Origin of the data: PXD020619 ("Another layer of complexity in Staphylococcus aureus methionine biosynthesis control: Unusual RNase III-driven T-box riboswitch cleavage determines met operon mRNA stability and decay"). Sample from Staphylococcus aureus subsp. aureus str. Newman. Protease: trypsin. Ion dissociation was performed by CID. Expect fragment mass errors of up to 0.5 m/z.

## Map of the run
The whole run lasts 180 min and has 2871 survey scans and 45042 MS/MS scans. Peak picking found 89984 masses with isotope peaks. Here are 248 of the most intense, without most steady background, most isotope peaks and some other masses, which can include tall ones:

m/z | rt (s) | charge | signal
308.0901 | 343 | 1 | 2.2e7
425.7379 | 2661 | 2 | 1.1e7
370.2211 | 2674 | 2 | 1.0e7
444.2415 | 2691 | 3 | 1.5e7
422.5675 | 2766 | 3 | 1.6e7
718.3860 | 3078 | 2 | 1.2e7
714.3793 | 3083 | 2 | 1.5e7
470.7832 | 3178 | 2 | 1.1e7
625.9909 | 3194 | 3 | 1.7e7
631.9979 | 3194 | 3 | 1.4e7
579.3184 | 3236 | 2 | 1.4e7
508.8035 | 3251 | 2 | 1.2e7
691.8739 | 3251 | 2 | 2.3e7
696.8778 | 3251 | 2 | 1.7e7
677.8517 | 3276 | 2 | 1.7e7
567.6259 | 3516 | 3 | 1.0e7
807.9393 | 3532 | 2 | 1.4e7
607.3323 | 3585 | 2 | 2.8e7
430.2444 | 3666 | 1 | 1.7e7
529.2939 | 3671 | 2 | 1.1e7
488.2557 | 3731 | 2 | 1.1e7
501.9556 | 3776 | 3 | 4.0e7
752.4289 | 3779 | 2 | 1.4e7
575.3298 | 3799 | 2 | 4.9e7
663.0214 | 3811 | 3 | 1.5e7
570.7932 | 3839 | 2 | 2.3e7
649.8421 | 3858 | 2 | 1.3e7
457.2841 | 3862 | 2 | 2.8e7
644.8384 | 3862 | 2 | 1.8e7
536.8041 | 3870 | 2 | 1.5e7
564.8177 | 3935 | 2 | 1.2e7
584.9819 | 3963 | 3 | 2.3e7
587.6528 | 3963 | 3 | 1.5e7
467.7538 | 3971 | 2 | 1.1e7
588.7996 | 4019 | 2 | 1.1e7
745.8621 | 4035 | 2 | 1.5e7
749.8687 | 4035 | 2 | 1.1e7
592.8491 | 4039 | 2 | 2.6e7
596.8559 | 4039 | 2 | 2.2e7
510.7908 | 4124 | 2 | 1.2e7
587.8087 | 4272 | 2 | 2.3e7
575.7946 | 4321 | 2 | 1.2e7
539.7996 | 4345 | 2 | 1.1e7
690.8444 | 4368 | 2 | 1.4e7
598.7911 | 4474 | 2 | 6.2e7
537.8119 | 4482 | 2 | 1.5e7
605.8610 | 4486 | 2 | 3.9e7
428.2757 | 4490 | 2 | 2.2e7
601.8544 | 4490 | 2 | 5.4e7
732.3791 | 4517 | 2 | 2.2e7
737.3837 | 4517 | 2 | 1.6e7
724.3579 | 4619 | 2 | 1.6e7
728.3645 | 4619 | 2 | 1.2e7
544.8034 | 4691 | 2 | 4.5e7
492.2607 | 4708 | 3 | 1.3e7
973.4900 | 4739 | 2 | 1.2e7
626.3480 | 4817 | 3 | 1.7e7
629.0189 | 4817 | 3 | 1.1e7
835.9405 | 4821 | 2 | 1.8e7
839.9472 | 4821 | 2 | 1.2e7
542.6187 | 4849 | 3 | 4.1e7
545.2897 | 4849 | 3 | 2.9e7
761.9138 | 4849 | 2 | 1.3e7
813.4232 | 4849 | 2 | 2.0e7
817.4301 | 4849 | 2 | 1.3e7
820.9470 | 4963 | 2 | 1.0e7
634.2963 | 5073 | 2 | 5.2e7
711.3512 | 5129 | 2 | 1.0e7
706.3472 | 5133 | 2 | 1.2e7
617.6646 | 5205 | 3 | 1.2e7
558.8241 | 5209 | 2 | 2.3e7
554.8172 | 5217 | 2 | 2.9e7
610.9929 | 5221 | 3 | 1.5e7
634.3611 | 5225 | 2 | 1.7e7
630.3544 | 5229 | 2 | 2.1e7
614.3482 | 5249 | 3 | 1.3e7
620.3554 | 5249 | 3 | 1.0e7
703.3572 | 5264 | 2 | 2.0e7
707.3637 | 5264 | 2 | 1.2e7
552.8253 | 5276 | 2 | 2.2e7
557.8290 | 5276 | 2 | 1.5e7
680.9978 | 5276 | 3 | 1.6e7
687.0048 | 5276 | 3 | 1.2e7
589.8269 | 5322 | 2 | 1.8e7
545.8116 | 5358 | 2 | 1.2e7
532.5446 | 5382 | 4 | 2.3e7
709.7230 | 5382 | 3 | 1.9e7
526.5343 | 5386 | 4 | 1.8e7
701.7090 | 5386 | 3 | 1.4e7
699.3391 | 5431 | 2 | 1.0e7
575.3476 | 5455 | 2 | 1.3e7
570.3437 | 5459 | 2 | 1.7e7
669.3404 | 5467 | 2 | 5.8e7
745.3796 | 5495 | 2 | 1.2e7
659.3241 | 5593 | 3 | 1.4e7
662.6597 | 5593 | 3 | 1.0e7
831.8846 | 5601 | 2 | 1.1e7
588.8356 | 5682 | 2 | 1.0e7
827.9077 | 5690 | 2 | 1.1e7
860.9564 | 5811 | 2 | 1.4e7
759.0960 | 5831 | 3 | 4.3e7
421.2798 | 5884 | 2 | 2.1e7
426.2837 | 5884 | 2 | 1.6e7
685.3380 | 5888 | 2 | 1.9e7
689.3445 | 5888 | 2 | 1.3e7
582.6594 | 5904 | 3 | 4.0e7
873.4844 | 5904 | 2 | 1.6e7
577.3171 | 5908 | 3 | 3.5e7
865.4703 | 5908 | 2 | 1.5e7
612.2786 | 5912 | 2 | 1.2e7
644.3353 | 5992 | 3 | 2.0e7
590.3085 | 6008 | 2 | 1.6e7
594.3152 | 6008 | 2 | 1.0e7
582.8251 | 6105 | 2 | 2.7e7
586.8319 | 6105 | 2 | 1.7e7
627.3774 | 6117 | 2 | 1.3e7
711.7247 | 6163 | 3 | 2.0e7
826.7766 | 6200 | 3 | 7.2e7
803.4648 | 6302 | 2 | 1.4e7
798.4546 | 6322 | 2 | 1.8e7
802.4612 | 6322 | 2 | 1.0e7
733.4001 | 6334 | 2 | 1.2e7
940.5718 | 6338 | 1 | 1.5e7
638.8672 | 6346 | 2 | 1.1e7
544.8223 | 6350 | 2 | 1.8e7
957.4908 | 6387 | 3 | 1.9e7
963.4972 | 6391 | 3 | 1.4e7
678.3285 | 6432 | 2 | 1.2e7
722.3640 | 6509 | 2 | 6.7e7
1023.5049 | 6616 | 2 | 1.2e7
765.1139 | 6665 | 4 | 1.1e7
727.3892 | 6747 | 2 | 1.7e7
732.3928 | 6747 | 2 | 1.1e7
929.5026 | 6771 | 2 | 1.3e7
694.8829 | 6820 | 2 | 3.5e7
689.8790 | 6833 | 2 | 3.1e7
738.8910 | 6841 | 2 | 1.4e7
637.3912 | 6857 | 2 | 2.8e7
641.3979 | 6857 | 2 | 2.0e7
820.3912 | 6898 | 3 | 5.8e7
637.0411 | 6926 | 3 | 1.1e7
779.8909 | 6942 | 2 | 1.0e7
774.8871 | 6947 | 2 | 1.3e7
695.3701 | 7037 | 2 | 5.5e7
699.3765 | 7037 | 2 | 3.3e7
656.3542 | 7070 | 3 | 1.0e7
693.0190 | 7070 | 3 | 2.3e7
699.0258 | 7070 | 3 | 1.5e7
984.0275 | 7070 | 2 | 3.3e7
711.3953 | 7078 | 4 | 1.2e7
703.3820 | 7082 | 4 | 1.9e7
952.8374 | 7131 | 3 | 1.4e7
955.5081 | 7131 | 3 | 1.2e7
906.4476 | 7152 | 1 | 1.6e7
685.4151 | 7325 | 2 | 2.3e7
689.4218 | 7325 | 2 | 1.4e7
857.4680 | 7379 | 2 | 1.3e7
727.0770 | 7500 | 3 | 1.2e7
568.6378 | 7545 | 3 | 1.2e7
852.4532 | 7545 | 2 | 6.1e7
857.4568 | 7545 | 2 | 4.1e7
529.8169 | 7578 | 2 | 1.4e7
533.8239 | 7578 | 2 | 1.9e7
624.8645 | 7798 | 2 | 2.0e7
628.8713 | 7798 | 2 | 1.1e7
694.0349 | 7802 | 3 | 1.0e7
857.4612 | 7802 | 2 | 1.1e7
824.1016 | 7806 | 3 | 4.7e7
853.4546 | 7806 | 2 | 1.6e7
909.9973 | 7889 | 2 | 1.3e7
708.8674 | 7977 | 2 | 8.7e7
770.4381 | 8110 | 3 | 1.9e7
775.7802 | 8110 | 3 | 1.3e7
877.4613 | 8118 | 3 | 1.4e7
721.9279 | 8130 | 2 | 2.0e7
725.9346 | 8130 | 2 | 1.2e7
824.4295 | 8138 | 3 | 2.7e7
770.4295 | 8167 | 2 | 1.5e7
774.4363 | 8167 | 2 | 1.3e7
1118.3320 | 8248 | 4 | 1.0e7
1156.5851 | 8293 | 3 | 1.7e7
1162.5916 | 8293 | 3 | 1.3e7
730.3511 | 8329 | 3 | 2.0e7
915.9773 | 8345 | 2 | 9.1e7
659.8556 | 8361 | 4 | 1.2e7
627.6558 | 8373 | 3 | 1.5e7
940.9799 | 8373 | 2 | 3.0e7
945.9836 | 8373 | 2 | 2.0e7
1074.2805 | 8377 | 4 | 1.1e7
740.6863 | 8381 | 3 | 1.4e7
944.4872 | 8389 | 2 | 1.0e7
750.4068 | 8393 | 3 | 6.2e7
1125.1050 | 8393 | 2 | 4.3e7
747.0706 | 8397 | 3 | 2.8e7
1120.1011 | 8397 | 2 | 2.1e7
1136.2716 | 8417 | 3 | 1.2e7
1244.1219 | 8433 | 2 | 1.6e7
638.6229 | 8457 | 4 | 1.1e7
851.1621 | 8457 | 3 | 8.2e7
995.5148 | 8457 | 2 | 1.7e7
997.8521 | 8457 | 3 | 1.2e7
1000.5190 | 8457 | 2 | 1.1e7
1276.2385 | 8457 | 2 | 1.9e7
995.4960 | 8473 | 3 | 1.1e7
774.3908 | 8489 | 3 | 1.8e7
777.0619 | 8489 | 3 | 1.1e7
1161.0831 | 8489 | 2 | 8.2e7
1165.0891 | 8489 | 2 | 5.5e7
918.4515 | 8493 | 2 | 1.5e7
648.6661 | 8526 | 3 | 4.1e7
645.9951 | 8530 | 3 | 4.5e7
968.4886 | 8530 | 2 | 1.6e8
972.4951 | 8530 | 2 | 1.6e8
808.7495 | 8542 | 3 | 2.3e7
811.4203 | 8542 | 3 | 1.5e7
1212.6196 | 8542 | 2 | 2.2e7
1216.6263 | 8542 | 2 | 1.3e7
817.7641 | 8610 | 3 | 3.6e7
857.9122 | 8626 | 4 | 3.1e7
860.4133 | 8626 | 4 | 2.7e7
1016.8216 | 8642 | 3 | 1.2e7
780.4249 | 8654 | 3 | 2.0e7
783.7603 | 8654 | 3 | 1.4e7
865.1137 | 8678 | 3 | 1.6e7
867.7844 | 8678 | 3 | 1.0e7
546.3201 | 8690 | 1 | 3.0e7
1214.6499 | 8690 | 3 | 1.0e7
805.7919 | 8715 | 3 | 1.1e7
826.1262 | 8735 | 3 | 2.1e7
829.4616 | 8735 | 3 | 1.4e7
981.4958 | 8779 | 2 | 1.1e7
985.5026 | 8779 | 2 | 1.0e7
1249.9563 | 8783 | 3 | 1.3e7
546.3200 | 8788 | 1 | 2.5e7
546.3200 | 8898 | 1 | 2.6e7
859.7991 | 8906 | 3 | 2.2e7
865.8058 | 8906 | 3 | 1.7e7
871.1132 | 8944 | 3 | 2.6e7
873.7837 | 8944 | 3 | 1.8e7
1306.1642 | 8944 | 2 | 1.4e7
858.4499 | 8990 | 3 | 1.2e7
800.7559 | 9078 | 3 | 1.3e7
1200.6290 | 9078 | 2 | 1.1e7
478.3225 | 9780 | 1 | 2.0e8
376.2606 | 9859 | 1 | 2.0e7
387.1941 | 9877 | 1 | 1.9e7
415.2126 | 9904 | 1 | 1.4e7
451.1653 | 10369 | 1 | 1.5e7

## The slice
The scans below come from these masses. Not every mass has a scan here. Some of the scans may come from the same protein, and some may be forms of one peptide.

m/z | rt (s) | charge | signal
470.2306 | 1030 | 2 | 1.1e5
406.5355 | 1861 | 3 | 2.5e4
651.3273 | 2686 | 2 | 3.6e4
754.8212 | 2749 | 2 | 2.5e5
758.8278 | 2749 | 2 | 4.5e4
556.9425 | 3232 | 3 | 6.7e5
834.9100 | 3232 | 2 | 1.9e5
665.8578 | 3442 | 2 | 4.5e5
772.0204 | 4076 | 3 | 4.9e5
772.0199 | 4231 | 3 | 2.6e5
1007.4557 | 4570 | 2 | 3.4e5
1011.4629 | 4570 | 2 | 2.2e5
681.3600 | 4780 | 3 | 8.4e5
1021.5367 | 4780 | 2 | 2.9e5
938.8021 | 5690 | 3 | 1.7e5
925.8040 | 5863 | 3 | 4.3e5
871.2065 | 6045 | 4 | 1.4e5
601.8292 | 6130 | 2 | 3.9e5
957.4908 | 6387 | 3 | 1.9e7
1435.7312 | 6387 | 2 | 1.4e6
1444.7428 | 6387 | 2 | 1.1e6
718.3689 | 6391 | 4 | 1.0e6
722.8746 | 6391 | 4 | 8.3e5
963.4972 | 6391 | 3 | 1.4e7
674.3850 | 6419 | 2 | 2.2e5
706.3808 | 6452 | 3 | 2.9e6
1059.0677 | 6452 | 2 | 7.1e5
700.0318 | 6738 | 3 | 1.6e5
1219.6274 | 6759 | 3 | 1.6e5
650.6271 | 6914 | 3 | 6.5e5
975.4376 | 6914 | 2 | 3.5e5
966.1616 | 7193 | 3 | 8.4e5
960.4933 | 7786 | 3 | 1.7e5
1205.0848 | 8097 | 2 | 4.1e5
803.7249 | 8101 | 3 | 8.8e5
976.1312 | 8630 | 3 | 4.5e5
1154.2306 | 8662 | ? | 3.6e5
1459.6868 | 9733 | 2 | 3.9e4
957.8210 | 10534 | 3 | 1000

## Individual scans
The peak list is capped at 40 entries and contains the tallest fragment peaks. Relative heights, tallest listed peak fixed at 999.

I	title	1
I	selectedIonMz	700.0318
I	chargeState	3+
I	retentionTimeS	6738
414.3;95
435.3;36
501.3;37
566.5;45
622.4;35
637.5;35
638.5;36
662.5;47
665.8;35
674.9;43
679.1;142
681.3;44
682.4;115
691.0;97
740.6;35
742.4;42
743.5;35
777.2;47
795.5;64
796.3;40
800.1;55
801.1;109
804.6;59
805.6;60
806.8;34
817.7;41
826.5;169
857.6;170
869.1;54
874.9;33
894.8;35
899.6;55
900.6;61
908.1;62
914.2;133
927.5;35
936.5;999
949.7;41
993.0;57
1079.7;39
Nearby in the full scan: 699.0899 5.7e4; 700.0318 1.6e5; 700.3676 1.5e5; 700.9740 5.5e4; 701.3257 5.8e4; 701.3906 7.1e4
Assignments: y12++ 674.9, y15++ +GDM 826.5, y16++ +Y 908.1, y17++ +G 936.5, y18++ +L 993.0, b16++ 857.6
Peptide: LLGYGDMLYLGSGMNKPIR 0.90

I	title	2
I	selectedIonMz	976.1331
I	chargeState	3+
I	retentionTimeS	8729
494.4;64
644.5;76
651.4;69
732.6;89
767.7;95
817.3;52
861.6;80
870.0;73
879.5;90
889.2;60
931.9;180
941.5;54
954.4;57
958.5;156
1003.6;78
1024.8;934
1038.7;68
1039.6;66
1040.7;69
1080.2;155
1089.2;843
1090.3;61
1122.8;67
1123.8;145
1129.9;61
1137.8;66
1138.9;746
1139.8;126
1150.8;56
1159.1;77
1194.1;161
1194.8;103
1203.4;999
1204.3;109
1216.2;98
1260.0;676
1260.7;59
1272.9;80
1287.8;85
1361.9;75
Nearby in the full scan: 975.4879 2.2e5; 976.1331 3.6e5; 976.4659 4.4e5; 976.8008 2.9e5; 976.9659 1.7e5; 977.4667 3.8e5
Assignments: y6 732.6, y9 +SAI 1003.6, y10 +F 1150.8, y11 +H 1287.8, y11++ 644.5, y13++ +FV 767.7, y14++ +V 817.3, y16++ +ND 931.9, y18++ +GE 1024.8, y19++ +E 1089.2, y20++ +V 1138.9, y21++ +E 1203.4, y22++ +I 1260.0, y24++ +GF 1361.9, b6 651.4, b8 +VE 879.5, y19-H2O++ 1080.2, y21-H2O++ 1194.1, b8-H2O 861.6, a5 494.4
Peptide: GFGFIEVEGENDVFVHFSAINQDGYK(+8.01) 0.99

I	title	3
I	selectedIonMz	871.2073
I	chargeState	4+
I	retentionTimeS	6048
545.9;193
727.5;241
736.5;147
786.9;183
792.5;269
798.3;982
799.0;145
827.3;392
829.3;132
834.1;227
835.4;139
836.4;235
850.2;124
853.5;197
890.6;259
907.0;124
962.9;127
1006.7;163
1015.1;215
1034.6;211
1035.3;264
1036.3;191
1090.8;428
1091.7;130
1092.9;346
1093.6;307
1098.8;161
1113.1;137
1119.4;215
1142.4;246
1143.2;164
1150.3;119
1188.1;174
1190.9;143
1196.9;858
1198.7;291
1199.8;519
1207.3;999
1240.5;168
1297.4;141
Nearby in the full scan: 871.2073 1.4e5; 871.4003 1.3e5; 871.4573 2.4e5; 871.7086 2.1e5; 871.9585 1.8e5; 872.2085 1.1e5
Assignments: y16++ 834.1, y18++ +EQ 962.9, y20++ +GS 1034.6, y21++ +Q 1098.8, y23++ +PV 1196.9, y23+++ 798.3, y24++ +S 1240.5, y24+++ 827.3, b8 890.6, b10 +LS 1090.8, b10++ 545.9, b14++ 736.5, b20++ 1015.1, b21++ +R 1092.9, b10 M+1 1091.7
Peptide: RGDVYLADLSPVQGSEQGGVRPVVIIQNDTGNK 0.90

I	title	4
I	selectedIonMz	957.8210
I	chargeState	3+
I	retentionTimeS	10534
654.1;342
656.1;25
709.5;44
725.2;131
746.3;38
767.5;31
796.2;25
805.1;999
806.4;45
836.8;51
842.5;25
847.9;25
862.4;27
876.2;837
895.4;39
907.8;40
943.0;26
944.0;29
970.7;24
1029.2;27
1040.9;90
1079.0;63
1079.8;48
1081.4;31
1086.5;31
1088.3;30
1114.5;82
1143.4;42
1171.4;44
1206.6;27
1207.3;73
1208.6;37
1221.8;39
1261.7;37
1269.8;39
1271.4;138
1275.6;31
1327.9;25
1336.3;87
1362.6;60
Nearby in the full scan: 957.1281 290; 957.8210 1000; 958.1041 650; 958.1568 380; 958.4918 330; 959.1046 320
Assignments: y8 842.5, y19++ 1029.2, y23++ 1206.6, y23+++ 805.1, y24++ +E 1271.4, b13++ 709.5, y13-H2O++ 654.1, b21++ or y21++ 1114.5
Peptide: SLEEGQAVEFEVVEGDRGPQAANVVKL at M+1 0.35 / SLEEGQAVEFEVVEGDRGPQAAN(+0.98)VVKL 0.10 / another sequence or form 0.55

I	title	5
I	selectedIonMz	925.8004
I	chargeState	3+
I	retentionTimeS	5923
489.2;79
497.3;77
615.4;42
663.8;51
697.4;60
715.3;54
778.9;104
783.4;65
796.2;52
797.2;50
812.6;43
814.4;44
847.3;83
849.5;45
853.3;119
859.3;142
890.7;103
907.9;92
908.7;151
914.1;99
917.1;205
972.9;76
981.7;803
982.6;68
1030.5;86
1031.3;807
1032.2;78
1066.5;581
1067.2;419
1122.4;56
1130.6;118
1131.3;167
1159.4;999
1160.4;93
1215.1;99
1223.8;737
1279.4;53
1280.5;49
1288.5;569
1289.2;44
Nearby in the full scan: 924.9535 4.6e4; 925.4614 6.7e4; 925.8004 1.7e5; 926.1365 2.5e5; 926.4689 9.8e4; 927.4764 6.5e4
Assignments: y12++ 615.4, y15++ +VVE 778.9, y17++ +FE 917.1, y18++ +E 981.7, y19++ +V 1031.3, y20++ +A 1066.5, y21++ +Q 1130.6, y22++ +G 1159.4, y23++ +E 1223.8, y24++ +E 1288.5, y24+++ 859.3, b7 715.3, b8 +V 814.4, y17-H2O++ 907.9, y24-H2O+++ 853.3, b7-H2O 697.4, y23-NH3++ or y23-H2O++ 1215.1
Peptide: SLEEGQAVEFEVVEGDR(+10.01)GPQAANVVK(+8.01) 0.90

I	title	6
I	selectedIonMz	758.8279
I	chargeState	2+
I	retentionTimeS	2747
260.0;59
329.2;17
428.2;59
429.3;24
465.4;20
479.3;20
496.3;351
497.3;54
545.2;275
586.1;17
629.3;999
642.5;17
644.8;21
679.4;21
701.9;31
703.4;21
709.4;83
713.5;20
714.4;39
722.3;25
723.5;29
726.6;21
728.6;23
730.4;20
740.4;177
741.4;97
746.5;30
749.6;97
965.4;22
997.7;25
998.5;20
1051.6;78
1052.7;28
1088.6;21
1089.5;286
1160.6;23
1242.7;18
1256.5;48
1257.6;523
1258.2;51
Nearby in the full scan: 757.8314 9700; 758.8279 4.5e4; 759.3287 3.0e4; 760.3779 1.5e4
Assignments: y4 545.2, y6 +SA 703.4, y9 +PC(+57.02)E 1089.5, y10 +A 1160.6, y11 +P 1257.6, y11++ 629.3, y12++ +C(+57.02) 709.4, b2 +VC(+57.02) 260.0, b4 +PA 428.2, a3 329.2, precursor-H2O++ 749.6
Peptide: VC(+57.02)PAPC(+57.02)ESAC(+57.02)VMK(+8.01) 0.99

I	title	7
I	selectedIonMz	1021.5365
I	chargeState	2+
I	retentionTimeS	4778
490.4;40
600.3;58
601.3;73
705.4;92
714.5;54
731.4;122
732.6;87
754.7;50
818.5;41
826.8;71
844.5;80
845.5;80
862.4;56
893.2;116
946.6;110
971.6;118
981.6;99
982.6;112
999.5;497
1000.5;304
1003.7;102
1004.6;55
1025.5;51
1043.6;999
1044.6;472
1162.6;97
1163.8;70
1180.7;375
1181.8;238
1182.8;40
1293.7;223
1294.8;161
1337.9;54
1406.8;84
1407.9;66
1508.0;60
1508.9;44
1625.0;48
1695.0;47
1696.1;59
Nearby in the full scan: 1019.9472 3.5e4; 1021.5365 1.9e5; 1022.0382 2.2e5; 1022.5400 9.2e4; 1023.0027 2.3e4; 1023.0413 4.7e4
Assignments: y6 490.4, y8 +TN 705.4, y9 +L 818.5, y11 +GA 946.6, y12 +P 1043.6, y13 +H 1180.7, y14 +L 1293.7, y15 +I 1406.8, y16 +T 1508.0, y16++ 754.7, y18++ +NY 893.2, b8 862.4, b9 +H 999.5, b13 1337.9, b17 1695.0, y12-H2O 1025.5, y13-H2O 1162.6, b7-H2O 731.4, b8-H2O 844.5, b8-NH3 845.5, b9-H2O 981.6, b9-NH3 982.6, a9 971.6, b9 M+1 1000.5, y12 M+1 1044.6, y13-H2O M+1 1163.8, y13 M+1 1181.8, y14 M+1 1294.8, y15 M+1 1407.9, y16 M+1 1508.9, b17 M+1 1696.1
Peptide: SGLNYTILHPGALTNAAGSGK 0.99

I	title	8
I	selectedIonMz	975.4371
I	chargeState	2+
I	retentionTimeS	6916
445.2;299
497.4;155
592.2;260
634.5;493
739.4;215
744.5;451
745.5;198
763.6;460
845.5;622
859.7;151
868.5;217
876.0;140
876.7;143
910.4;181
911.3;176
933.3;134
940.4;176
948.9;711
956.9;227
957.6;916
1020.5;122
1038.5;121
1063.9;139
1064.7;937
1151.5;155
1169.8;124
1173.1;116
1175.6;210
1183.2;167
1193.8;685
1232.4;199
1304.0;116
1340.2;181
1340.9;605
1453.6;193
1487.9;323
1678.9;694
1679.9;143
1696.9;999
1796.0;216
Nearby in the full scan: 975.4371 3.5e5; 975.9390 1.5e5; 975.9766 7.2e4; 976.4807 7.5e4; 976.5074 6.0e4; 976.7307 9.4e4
Assignments: y5 497.4, y6 +H 634.5, y7 +E 763.6, y8 +I 876.7, y10 +ST 1064.7, y11 +E 1193.8, y12 +F 1340.9, y13 +F 1487.9, y13++ 744.5, y15++ +SD 845.5, b12 1453.6, b15 +GAD 1696.9, b16 +V 1796.0, b4-H2O 445.2, b5-H2O 592.2, b6-H2O 739.4, b7-H2O 868.5, b15-H2O 1678.9, b15-H2O M+1 1679.9
Peptide: EMSDFFESTIEHGADVK(+8.01) 0.99

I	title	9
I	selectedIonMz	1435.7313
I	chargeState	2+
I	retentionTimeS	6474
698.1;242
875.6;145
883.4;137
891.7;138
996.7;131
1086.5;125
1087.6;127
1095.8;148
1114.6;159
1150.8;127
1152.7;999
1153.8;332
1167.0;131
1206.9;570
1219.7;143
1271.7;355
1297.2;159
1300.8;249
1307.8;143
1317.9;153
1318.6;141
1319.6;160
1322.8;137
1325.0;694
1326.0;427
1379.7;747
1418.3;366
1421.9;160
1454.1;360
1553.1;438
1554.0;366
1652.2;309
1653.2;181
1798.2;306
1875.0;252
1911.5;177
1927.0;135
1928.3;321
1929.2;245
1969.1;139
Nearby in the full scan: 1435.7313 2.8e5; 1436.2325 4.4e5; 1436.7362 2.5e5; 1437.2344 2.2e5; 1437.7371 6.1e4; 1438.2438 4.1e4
Assignments: y10 996.7, y11 +R 1152.7, y13 +GD 1325.0, y14 +E 1454.1, y15 +V 1553.1, y16 +V 1652.2, y18 +FE 1928.3, y23++ 1206.9, b11 1219.7, b12 +V 1318.6, b17 1875.0, y13-NH3 1307.8, b12-H2O 1300.8, y11 M+1 1153.8, y13 M+1 1326.0, y15 M+1 1554.0, y16 M+1 1653.2, y18 M+1 1929.2
Peptide: SLEEGQAVEFEVVEGDRGPQAANVVKL 0.90

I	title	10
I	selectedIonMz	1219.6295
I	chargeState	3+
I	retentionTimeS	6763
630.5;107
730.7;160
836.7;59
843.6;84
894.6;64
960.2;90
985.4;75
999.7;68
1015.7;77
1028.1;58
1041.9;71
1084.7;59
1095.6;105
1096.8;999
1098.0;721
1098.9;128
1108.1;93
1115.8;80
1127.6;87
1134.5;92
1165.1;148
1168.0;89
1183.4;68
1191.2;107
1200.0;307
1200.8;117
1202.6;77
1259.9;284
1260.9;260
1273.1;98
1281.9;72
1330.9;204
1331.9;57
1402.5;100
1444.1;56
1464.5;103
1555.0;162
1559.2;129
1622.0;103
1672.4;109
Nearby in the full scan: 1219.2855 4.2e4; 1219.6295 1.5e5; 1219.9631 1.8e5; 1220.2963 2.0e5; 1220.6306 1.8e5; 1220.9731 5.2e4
Assignments: y6 730.7, y9 +GVL 999.7, y10 +P 1096.8, y11 +Y 1259.9, y12 +A 1330.9, y13 +L 1444.1, y14 +D 1559.2, y15 +I 1672.4, b28++ 1464.5, b12++ or y11++ 630.5, y7 or y23+++ 843.6, y22++ or b23++ 1200.0, y10 M+1 1098.0, y11 M+1 1260.9, y12 M+1 1331.9
Peptide: MFSPSPAHFGAEPNSNTNVIDLAYPGVLPVVNK(+8.01)R(+10.01) 0.90

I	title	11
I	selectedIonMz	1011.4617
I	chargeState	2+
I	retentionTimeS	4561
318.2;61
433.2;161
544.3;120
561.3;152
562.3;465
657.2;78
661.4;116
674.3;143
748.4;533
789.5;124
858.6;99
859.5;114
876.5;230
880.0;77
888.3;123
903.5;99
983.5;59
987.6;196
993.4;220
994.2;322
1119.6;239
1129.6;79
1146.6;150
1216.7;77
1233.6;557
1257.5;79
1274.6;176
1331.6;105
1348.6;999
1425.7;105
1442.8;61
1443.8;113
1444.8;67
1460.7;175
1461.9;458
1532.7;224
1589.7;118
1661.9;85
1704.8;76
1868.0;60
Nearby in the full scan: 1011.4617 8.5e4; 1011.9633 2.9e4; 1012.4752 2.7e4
Assignments: y2 +YK(+8.01) 318.2, y3 +D 433.2, y4 +E 562.3, y5 +V 661.4, y6 +S 748.4, y7 +Q 876.5, y9 +NE 1119.6, y10 +N 1233.6, y11 +D 1348.6, y12 +L 1461.9, y13 +A 1532.7, y14 +E 1661.9, y15++ +N 888.3, b5 561.3, b6 +L 674.3, b7 +D 789.5, b8 +N 903.5, b10 +NE 1146.6, b11 +Q 1274.6, b13 +SV 1460.7, b14 +E 1589.7, b15 +D 1704.8, b16 +Y 1868.0, y7-H2O 858.6, y7-NH3 859.5, y8-H2O 987.6, y10-NH3 1216.7, y11-NH3 1331.6, b10-NH3 1129.6, b11-NH3 1257.5, b13-H2O 1442.8, b5-NH3 or y4-H2O 544.3, b13-NH3 or y12-H2O 1443.8
Peptide: FVNEALDNNEQSVEDYK(+8.01) 0.99

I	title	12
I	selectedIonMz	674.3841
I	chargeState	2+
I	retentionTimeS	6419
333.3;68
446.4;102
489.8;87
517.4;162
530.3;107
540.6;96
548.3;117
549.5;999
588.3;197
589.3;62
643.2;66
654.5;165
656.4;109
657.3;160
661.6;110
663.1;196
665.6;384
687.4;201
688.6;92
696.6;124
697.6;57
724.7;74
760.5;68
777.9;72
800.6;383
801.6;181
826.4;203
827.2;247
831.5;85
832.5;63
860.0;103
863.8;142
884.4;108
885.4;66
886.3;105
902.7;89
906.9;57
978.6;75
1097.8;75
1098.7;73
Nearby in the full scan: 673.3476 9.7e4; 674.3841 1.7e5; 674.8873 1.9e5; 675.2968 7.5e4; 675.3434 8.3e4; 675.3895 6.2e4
Assignments: y3 +TGR 333.3, y4 +I 446.4, y5 +A 517.4, y6 +A 588.3, y7 +V 687.4, y8 +I 800.6, y11 +PTV 1097.8, y11++ 549.5, b5 548.3, b6 +I 661.6, b7 +V 760.5, b8 +A 831.5, b9 +A 902.7, y11-H2O++ 540.6, b5-H2O 530.3, precursor-H2O++ 665.6, y6 M+1 589.3, y7 M+1 688.6, y8 M+1 801.6
Peptide: YSPTVIVAAITGR 0.99

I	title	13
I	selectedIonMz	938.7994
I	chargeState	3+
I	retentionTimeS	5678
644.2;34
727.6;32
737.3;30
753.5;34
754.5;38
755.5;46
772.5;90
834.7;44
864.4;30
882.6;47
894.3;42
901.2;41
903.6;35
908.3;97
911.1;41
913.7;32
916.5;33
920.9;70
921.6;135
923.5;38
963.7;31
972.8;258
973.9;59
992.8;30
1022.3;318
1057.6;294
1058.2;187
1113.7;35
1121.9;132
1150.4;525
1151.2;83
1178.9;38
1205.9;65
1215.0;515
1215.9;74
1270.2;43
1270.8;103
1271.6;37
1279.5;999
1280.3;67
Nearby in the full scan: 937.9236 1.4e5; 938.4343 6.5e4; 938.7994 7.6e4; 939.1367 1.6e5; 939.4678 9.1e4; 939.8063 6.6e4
Assignments: y16++ 834.7, y17++ +F 908.3, y18++ +E 972.8, y19++ +V 1022.3, y20++ +A 1057.6, y21++ +Q 1121.9, y22++ +G 1150.4, y23++ +E 1215.0, y24++ +E 1279.5, b7 772.5
Peptide: (+57.02)-SLEEGQAVEFEVVEGDRGPQAANVVK 0.35 / another sequence or form 0.65

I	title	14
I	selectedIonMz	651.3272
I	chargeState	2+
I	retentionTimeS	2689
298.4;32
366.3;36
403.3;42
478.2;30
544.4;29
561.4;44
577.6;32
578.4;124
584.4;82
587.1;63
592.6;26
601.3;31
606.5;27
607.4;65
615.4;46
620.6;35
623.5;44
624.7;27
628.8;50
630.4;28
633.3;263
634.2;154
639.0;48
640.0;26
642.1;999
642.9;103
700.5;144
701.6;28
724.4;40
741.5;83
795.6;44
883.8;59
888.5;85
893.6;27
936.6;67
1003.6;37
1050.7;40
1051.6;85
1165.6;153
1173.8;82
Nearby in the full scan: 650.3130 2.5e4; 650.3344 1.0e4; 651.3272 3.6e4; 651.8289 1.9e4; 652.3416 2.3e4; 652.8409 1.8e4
Assignments: y3 +NPK(+8.01) 366.3, y5 +PD 578.4, y6 +Y 741.5, y7 +F 888.5, y8 +Y 1051.6, y9 +N 1165.6, b7 936.6, b8 +N 1050.7, b4-NH3 544.4, precursor-H2O++ 642.1
Peptide: K(+8.01)NYFYPDNPK(+8.01) 0.99

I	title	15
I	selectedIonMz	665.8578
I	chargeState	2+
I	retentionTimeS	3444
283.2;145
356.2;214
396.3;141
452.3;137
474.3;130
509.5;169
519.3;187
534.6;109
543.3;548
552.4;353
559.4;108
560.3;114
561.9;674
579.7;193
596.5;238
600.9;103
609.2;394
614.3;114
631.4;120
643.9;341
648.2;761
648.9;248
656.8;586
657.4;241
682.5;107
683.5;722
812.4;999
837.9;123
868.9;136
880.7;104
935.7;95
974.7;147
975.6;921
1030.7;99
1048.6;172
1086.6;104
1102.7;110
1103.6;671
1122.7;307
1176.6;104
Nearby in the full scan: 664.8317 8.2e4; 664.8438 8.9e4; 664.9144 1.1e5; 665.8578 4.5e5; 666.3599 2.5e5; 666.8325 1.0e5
Assignments: y2 +QK(+8.01) 283.2, y3 +I 396.3, y4 +L 509.5, y5 +S 596.5, y6 +S 683.5, y7 +E 812.4, y8 +Y 975.6, y9 +Q 1103.6, y9++ 552.4, y10++ +N 609.2, b3 +LNQ 356.2, b4 +Y 519.3, b9 1048.6, b10 +Q 1176.6, y9-NH3 1086.6, b9-H2O 1030.7, precursor-H2O++ 656.8
Peptide: LNQYESSLIQK(+8.01) 0.99

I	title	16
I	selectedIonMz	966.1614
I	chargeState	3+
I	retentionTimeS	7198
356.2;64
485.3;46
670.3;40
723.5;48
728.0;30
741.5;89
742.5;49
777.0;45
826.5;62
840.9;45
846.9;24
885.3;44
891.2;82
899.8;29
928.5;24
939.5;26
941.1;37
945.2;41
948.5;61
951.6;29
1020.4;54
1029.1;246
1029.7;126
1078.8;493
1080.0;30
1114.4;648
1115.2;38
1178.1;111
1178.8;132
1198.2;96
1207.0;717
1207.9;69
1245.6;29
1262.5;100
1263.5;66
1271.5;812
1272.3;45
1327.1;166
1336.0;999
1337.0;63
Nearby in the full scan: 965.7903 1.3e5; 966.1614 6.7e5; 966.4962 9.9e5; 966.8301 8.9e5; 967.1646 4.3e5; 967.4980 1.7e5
Assignments: y9 939.5, y15++ 777.0, y16++ +V 826.5, y19++ +EFE 1029.1, y20++ +V 1078.8, y21++ +A 1114.4, y22++ +Q 1178.1, y23++ +G 1207.0, y24++ +E 1271.5, y25++ +E 1336.0, b3 +(+26.02)-SLE 356.2, b4 +E 485.3, b6 +GQ 670.3, b7 +A 741.5, b11 1245.6, y24-H2O++ 1262.5, b7-H2O 723.5, y17++ or y25+++ 891.2, y25-H2O++ or y25-NH3++ 1327.1, b7 M+1 742.5
Peptide: (+26.02)-SLEEGQAVEFEVVEGDRGPQAANVVKL 0.40 / another sequence or form 0.60

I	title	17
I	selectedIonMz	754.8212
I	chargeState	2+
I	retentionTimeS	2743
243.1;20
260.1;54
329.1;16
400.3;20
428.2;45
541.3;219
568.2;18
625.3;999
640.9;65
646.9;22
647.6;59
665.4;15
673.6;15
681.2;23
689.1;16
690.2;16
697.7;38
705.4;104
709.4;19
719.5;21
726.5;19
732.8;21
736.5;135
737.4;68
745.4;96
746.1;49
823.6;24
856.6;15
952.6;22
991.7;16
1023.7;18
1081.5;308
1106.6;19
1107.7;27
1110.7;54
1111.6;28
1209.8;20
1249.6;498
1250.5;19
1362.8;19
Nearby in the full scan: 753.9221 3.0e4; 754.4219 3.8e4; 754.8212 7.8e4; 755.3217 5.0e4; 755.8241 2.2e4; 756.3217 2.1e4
Compared with scan 6, this peptide measures about 8.01 Da lighter. Recurring here: that scan's b4. Moved by the same mass, divided by the ion's charge: scan 6's y9 to 1081.5, y11 to 1249.6, y11++ to 625.3, y12++ to 705.4.
Assignments: y9 1081.5, y9++ 541.3, y11 +PA 1249.6, y11++ 625.3, y12++ +C(+57.02) 705.4, b4 428.2, b2-NH3 243.1, a4 400.3, precursor-H2O++ 745.4, y11 M+1 1250.5
Peptide: VC(+57.02)PAPC(+57.02)ESAC(+57.02)VMK 0.90

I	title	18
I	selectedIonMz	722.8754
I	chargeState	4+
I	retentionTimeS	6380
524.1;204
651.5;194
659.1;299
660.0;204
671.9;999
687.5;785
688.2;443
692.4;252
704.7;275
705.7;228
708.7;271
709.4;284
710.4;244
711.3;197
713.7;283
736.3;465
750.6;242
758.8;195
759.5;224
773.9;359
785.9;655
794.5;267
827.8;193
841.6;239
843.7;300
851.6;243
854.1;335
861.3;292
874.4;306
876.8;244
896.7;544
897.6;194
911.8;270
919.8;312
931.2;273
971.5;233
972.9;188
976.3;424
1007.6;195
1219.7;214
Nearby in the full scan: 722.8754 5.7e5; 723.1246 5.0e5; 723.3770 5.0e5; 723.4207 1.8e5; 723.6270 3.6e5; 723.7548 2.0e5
Assignments: y6 651.5, y13++ 671.9, y14++ +E 736.3, y15++ +V 785.9, y24+++ 854.1, b11 1219.7, b13++ +VV 709.4, b14++ +E 773.9, b18++ 971.5, b26+++ 919.8
Peptide: SLEEGQAVEFEVVEGDR(+10.01)GPQAANVVK(+8.01)L 0.90

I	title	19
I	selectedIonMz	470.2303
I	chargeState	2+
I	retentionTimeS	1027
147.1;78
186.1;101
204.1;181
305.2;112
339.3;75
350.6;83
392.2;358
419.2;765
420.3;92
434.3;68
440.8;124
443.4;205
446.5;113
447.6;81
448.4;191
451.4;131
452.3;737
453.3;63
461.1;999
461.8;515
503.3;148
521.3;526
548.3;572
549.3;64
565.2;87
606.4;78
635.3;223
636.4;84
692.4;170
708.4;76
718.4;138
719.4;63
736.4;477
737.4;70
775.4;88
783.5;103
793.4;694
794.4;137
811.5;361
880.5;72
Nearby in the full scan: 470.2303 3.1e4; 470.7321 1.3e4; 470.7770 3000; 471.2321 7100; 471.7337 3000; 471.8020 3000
Assignments: y1 +K 147.1, y2 +G 204.1, y3 +T 305.2, y4 +S 392.2, y5 +E 521.3, y6 +D 636.4, y7 +F 783.5, b3 +RFD 419.2, b4 +E 548.3, b5 +S 635.3, b6 +T 736.4, b7 +G 793.4, y2-H2O 186.1, y5-H2O 503.3, b6-H2O 718.4, b7-H2O 775.4, a6 708.4, precursor-H2O++ 461.1, b3 M+1 420.3, b4 M+1 549.3, b6 M+1 737.4, b7 M+1 794.4
Peptide: RFDESTGK 0.99

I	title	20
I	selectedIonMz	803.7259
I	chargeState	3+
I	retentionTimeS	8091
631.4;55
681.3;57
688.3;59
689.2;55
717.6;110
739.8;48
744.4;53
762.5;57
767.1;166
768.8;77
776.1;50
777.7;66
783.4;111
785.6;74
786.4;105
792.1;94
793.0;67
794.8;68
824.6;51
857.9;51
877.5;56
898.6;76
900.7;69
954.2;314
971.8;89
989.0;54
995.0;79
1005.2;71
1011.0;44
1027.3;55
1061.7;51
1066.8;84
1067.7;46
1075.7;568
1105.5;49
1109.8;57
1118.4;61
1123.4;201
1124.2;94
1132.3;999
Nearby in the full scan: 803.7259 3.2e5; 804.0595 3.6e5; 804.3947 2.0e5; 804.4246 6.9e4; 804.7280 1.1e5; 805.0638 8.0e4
Assignments: y6 762.5, y7 +D 877.5, y9 +VE 1105.5, y11++ +QK 681.3, b13++ 767.1, b14++ +D 824.6, b16++ +MQ 954.2, b17++ +N 1011.0, b18++ +E 1075.7, b19++ +L 1132.3, y6-H2O 744.4, b18-H2O++ or b18-NH3++ 1066.8, b19-H2O++ or b19-NH3++ 1123.4
Peptide: LNQYESSLIQKVEDMQNELQ 0.99

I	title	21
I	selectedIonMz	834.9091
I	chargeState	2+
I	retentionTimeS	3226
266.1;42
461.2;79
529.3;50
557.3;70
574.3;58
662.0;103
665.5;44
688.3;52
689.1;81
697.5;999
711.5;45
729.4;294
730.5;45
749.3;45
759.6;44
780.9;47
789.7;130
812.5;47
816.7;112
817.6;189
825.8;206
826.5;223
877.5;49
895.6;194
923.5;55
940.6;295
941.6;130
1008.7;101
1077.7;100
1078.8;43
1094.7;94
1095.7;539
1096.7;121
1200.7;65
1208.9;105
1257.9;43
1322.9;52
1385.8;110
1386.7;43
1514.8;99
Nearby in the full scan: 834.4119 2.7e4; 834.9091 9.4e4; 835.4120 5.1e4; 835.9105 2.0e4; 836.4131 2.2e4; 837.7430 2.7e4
Assignments: y6 729.4, y7 +R(+10.01) 895.6, y8 +L 1008.7, y9 +S 1095.7, y10 +I 1208.9, y11 +N 1322.9, y11++ 662.0, y12++ +A 697.5, b4 461.2, b5 +I 574.3, b8 +SLR(+10.01) 940.6, b10 +PY 1200.7, b11 +G 1257.9, b12 +Q 1385.8, b13 +E 1514.8, y6-H2O 711.5, y7-H2O 877.5, y9-H2O 1077.7, b5-NH3 557.3, b8-NH3 923.5, precursor-H2O++ 825.8, y6 M+1 730.5, b8 M+1 941.6, y9-H2O M+1 1078.8, y9 M+1 1096.7, b12 M+1 1386.7
Peptide: C(+57.02)DANISLR(+10.01)PYGQEK(+8.01) 0.99

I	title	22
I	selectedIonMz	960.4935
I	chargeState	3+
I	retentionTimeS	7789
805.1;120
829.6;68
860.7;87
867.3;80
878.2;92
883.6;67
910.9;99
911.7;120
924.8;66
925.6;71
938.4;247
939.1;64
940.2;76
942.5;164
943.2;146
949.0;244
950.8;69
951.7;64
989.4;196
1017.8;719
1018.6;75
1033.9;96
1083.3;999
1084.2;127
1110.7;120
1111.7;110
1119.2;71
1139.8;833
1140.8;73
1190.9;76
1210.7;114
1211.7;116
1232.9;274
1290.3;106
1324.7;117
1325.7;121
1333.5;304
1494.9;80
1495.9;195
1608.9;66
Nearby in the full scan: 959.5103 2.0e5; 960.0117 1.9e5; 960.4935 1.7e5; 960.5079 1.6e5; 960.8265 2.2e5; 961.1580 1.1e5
Assignments: y17++ 989.4, y18++ +G 1017.8, y19++ +M 1083.3, y20++ +L 1139.8, y21++ +W 1232.9, y23++ +SN 1333.5, b9-H2O 942.5, b16++ or y15++ 910.9
Peptide: LTSNWLMGGVNEYLNKNQVELLDTK 0.90

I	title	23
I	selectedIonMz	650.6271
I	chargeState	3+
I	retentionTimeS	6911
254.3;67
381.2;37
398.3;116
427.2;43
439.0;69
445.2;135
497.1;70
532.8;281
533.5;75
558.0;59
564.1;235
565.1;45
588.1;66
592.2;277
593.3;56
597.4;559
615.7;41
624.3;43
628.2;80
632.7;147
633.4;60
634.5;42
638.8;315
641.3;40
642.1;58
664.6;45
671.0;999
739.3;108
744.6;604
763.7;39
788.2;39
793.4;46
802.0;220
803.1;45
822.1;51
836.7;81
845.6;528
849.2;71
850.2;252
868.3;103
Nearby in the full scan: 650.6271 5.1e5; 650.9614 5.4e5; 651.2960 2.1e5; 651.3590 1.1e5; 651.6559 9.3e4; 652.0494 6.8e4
Assignments: y2 +VK(+8.01) 254.3, y8++ 439.0, y10++ +ST 532.8, y11++ +E 597.4, y12++ +F 671.0, y13++ +F 744.6, y14++ +D 802.0, y15++ +S 845.6, y15+++ 564.1, y15-H2O++ 836.7, b4-H2O 445.2, b5-H2O 592.2, b6-H2O 739.3, b7-H2O 868.3, b5-H2O M+1 593.3
Peptide: EMSDFFESTIEHGADVK(+8.01) 0.99

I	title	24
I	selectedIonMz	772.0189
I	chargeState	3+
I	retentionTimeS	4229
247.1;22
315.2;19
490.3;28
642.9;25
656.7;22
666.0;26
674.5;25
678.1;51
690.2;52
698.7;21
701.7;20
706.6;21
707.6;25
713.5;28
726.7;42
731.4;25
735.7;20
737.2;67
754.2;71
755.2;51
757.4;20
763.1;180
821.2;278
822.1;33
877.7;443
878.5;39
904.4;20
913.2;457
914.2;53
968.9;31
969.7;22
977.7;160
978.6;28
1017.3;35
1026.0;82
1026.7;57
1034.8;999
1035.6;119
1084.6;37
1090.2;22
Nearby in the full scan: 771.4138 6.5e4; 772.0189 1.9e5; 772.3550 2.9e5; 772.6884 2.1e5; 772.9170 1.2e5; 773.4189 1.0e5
Assignments: y12++ 706.6, y13++ +N 763.1, y14++ +D 821.2, y15++ +L 877.7, y16++ +A 913.2, y17++ +E 977.7, y18++ +N 1034.8, b2 +FV 247.1, b4 +NE 490.3, b6 +AL 674.5, b9 +DNN 1017.3
Peptide: FVNEALDNNEQSVEDYKN(+0.98)GK 0.45 / FVNEALDN(+0.98)NEQSVEDYKNGK 0.20 / FVNEALDNN(+0.98)EQSVEDYKNGK 0.10 / FVNEALDNNEQ(+0.98)SVEDYKNGK 0.05

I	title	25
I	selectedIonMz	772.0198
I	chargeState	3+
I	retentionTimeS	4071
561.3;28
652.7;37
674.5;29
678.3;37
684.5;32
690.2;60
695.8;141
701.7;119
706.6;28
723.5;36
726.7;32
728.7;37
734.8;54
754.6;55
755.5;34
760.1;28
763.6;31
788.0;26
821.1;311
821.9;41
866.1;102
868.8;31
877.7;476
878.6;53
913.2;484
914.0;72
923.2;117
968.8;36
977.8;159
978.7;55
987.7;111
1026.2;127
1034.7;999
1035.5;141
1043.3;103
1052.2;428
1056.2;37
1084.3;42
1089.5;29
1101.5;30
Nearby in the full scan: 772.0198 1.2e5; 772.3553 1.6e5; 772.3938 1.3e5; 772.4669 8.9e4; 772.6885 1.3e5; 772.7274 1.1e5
Compared with scan 11, this peptide measures about 292.13 Da heavier. The peaks in common include scan 11's b5 and b6. Moved by the same mass, divided by the ion's charge: that scan's y15++ to 1034.7 (y18++ here).
Assignments: y12++ 706.6, y13++ +N 763.6, y14++ +D 821.1, y15++ +L 877.7, y16++ +A 913.2, y17++ +E 977.8, y18++ +N 1034.7, b5 561.3, b6 +L 674.5
Peptide: FVNEALDNNEQSVEDYKN(+0.98)GK 0.60 / FVNEALDNN(+0.98)EQSVEDYKNGK 0.10 / FVNEALDN(+0.98)NEQSVEDYKNGK 0.05 / another sequence or form 0.25

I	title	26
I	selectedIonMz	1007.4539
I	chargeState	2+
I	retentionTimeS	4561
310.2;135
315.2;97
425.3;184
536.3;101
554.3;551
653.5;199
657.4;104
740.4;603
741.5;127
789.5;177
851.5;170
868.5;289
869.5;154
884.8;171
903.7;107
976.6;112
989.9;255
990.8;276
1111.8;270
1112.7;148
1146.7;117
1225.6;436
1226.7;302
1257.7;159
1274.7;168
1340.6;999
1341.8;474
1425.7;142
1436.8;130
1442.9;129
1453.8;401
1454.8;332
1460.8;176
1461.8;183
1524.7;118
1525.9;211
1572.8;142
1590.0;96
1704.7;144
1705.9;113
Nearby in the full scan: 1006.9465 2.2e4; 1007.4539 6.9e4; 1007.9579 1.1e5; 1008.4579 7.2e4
Relative to scan 11, the neutral mass is about 8.02 Da lighter. Shared peaks include that scan's b7, b10, b11, b13 and b15. Moved by the same mass: that scan's y2 to 310.2, y3 to 425.3, y4 to 554.3, y5 to 653.5, y6 to 740.4.
Assignments: y2 +YK 310.2, y3 +D 425.3, y4 +E 554.3, y5 +V 653.5, y6 +S 740.4, y7 +Q 868.5, y9 +NE 1111.8, y10 +N 1225.6, y11 +D 1340.6, y12 +L 1453.8, y13 +A 1524.7, y15++ +NE 884.8, b7 789.5, b10 +NNE 1146.7, b11 +Q 1274.7, b13 +SV 1460.8, b15 +ED 1704.7, y4-H2O 536.3, y7-NH3 851.5, b6-NH3 657.4, b11-NH3 1257.7, b14-NH3 1572.8, y6 M+1 741.5, y7 M+1 869.5, y9 M+1 1112.7, y10 M+1 1226.7, y11 M+1 1341.8, y12 M+1 1454.8, b13 M+1 1461.8, b15 M+1 1705.9
Peptide: FVNEALDNNEQSVEDYK 0.99

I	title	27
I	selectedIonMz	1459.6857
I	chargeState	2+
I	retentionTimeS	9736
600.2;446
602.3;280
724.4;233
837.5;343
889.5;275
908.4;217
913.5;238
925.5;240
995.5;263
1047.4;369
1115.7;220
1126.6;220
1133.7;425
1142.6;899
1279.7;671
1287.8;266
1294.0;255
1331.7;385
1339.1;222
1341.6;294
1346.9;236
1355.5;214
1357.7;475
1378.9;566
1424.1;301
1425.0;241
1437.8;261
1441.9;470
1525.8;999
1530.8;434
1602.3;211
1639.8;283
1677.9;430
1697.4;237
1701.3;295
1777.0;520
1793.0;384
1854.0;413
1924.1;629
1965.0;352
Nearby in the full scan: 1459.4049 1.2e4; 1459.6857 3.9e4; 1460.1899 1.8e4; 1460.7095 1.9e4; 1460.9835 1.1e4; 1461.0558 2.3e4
Relative to scan 2, the neutral mass is about 8.02 Da lighter. Shifted by that mass, divided by the ion's charge: scan 2's y6 to 724.4, y9 to 995.5, y10 to 1142.6, y11 to 1279.7, y24++ to 1357.7.
Assignments: y6 724.4, y7 +I 837.5, y8 +A 908.4, y9 +S 995.5, y10 +F 1142.6, y11 +H 1279.7, y12 +V 1378.9, y13 +F 1525.8, y16 +NDV 1854.0, y24++ 1357.7, b15 1639.8, b16 +H 1777.0, b17 +F 1924.1
Peptide: GFGFIEVEGENDVFVHFSAINQDGYK 0.90

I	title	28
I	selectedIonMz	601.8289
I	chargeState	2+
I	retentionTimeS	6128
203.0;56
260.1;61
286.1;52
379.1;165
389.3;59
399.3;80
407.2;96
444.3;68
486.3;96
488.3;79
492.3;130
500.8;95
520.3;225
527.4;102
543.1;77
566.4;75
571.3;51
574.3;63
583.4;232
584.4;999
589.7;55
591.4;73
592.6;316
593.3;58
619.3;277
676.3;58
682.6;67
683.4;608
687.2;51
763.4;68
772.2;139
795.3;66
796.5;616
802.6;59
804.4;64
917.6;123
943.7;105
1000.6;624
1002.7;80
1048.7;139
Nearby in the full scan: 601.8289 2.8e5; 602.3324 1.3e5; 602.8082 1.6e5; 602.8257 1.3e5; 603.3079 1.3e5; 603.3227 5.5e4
Assignments: y2 +MK(+8.01) 286.1, y3 +I 399.3, y4 +Q 527.4, y5 +G 584.4, y6 +V 683.4, y7 +L 796.5, y8 +F 943.7, y9 +G 1000.6, y9++ 500.8, b2 +AM 203.0, b3 +G 260.1, b4 +F 407.2, b5 +L 520.3, b6 +V 619.3, b7 +G 676.3, b8 +Q 804.4, b9 +I 917.6, b10 +M 1048.7, b4-H2O 389.3, a4 379.1, a5 492.3, a6 591.4, precursor-H2O++ 592.6
Peptide: AMGFLVGQIMK(+8.01) 0.99

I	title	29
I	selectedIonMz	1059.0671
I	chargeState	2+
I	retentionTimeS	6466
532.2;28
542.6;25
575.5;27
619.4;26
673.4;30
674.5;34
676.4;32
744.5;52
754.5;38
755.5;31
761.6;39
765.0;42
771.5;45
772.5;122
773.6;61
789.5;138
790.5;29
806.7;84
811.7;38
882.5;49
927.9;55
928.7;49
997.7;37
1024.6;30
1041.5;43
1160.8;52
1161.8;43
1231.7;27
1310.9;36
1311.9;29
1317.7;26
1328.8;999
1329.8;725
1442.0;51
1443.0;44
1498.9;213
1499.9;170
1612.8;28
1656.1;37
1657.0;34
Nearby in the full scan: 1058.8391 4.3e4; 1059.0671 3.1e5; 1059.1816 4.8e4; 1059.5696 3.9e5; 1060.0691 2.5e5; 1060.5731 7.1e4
Assignments: y5 575.5, y6 +V 674.5, y7 +H 811.7, y8 +A 882.5, y9 +D 997.7, y10 +Y 1160.8, y11 +A 1231.7, y12 +P 1328.8, y13 +L 1442.0, y14 +G 1498.9, y15++ +L 806.7, b5 619.4, b6 +G 676.4, b7 +L 789.5, b15 1656.1, y12-H2O 1310.9, b7-H2O 771.5, b7-NH3 772.5, a7 761.6, b7-NH3 M+1 773.6, b7 M+1 790.5, y10 M+1 1161.8, y12-H2O M+1 1311.9, y12 M+1 1329.8, y13 M+1 1443.0, y14 M+1 1499.9, b15 M+1 1657.0
Peptide: YVNELGLPAYDAHVLTLTK 0.99

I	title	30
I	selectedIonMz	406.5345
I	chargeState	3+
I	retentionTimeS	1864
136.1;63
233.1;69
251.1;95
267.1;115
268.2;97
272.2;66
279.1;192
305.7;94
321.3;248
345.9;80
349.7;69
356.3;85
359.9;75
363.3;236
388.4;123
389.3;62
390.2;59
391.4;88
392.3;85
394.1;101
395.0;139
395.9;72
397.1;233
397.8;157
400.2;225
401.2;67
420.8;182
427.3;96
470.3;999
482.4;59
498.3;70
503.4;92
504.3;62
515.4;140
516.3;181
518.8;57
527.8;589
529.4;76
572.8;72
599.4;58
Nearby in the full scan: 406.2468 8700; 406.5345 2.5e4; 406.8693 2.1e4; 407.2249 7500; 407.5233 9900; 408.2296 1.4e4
Assignments: y4 482.4, y5++ +K 305.7, y6++ +D 363.3, y7++ +D 420.8, y8++ +V 470.3, y9++ +D 527.8, b2 +YD 279.1, b7++ 397.1, b7-H2O++ 388.4, a2 251.1
Peptide: YDVDDKGHIR 0.99

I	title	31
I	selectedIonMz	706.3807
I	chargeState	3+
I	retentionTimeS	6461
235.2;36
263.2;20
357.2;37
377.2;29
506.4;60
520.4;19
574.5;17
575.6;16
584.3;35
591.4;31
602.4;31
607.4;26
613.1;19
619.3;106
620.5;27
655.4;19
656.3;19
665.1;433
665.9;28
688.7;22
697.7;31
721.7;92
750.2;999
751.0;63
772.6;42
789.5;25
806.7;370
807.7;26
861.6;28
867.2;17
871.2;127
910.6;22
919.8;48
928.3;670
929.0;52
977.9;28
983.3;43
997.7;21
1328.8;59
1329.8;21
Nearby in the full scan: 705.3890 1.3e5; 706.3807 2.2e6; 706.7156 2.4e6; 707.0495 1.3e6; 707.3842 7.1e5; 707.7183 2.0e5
The same neutral mass as scan 29, in a different charge state and at about the same time. Shared peaks include that scan's b5, b7, y9, y12 and y15++.
Assignments: y9 997.7, y12 +PAY 1328.8, y12++ 665.1, y13++ +L 721.7, y14++ +G 750.2, y15++ +L 806.7, y16++ +E 871.2, y17++ +N 928.3, b2 +YV 263.2, b3 +N 377.2, b4 +E 506.4, b5 +L 619.3, b7 +GL 789.5, y11-H2O++ 607.4, b5-NH3 602.4, a2 235.2, a5 591.4, b5 M+1 620.5, y12 M+1 1329.8
Peptide: YVNELGLPAYDAHVLTLTK 0.99

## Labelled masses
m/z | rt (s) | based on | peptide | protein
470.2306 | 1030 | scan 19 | RFDESTGK | gatB
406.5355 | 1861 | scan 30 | YDVDDKGHIR | gltD
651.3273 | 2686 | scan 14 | K(+8.01)NYFYPDNPK(+8.01) | gatB
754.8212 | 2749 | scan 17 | VC(+57.02)PAPC(+57.02)ESAC(+57.02)VMK | gltD
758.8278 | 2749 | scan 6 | VC(+57.02)PAPC(+57.02)ESAC(+57.02)VMK(+8.01) | gltD
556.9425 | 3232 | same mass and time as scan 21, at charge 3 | C(+57.02)DANISLR(+10.01)PYGQEK(+8.01) | gatB
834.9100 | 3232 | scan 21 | C(+57.02)DANISLR(+10.01)PYGQEK(+8.01) | gatB
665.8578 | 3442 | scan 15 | LNQYESSLIQK(+8.01) | purE
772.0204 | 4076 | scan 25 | FVNEALDNNEQSVEDYKN(+0.98)GK (uncertain) | gatB, if the peptide is right
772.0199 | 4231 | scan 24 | FVNEALDNNEQSVEDYKN(+0.98)GK (site uncertain) | gatB
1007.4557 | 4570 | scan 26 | FVNEALDNNEQSVEDYK | gatB
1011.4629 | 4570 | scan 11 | FVNEALDNNEQSVEDYK(+8.01) | gatB
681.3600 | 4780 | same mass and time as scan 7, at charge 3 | SGLNYTILHPGALTNAAGSGK | Uncharacterized protein (A0A0H3KI18)
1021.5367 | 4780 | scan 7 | SGLNYTILHPGALTNAAGSGK | Uncharacterized protein (A0A0H3KI18)
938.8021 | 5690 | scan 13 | (+57.02)-SLEEGQAVEFEVVEGDRGPQAANVVK (only a guess) | cspA, if the peptide is right
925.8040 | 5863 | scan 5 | SLEEGQAVEFEVVEGDR(+10.01)GPQAANVVK(+8.01) | cspA
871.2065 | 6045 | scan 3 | RGDVYLADLSPVQGSEQGGVRPVVIIQNDTGNK | mazF
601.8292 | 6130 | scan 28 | AMGFLVGQIMK(+8.01) | gatB
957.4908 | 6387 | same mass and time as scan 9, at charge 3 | SLEEGQAVEFEVVEGDRGPQAANVVKL | cspA
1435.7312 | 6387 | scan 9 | SLEEGQAVEFEVVEGDRGPQAANVVKL | cspA
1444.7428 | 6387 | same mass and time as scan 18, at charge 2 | SLEEGQAVEFEVVEGDR(+10.01)GPQAANVVK(+8.01)L | cspA
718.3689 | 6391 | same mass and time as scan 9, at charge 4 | SLEEGQAVEFEVVEGDRGPQAANVVKL | cspA
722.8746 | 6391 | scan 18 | SLEEGQAVEFEVVEGDR(+10.01)GPQAANVVK(+8.01)L | cspA
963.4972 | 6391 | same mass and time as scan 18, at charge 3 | SLEEGQAVEFEVVEGDR(+10.01)GPQAANVVK(+8.01)L | cspA
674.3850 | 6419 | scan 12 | YSPTVIVAAITGR | mazF
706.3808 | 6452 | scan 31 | YVNELGLPAYDAHVLTLTK | gatB
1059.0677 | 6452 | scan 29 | YVNELGLPAYDAHVLTLTK | gatB
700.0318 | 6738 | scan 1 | LLGYGDMLYLGSGMNKPIR | FtsK/SpoIIIE (DNA translocase stage III) family protein (A0A0H3K908)
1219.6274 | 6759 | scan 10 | MFSPSPAHFGAEPNSNTNVIDLAYPGVLPVVNK(+8.01)R(+10.01) | gatB
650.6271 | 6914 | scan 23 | EMSDFFESTIEHGADVK(+8.01) | gatB
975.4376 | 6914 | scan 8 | EMSDFFESTIEHGADVK(+8.01) | gatB
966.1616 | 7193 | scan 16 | (+26.02)-SLEEGQAVEFEVVEGDRGPQAANVVKL (only a guess) | cspA, if the peptide is right
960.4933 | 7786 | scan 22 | LTSNWLMGGVNEYLNKNQVELLDTK | gatB
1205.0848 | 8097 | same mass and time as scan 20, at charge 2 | LNQYESSLIQKVEDMQNELQ | purE
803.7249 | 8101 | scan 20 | LNQYESSLIQKVEDMQNELQ | purE
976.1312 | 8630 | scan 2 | GFGFIEVEGENDVFVHFSAINQDGYK(+8.01) | cspA
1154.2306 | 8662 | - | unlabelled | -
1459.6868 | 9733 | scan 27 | GFGFIEVEGENDVFVHFSAINQDGYK | cspA
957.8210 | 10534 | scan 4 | SLEEGQAVEFEVVEGDRGPQAANVVKL at M+1 (only a guess) | cspA, if the peptide is right

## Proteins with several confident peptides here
- Scans 2, 5, 9, 18 and 27: 3 peptides of Cold shock protein CspA (cspA, Q7A2R8). These scans cover residues 14-66 of its 66 residues. Scans 4, 13 and 16 may belong here too.
- Scans 3 and 12: 2 peptides of Endoribonuclease MazF (mazF, A6QIR4). These scans cover residues 4-49 of its 120 residues.
- Scans 6, 17 and 30: 2 peptides of Glutamate synthase, small subunit (gltD, A0A0H3K6D0). These scans cover residues 105-117 and 372-381 of its 487 residues.
- Scans 8, 10, 11, 14, 19, 21, 22, 23, 24, 26, 28, 29 and 31: 10 peptides of Aspartyl/glutamyl-tRNA(Asn/Gln) amidotransferase subunit B (gatB, A6QIC7). These scans cover residues 21-54, 79-88, 191-204, 247-254, 303-363, 421-440 and 443-453 of its 475 residues. Scan 25 may belong here too.
- Scans 15 and 20: 2 peptides of N5-carboxyaminoimidazole ribonucleotide mutase (purE, A0A0H3K7Y1). These scans cover residues 141-160 of its 160 residues.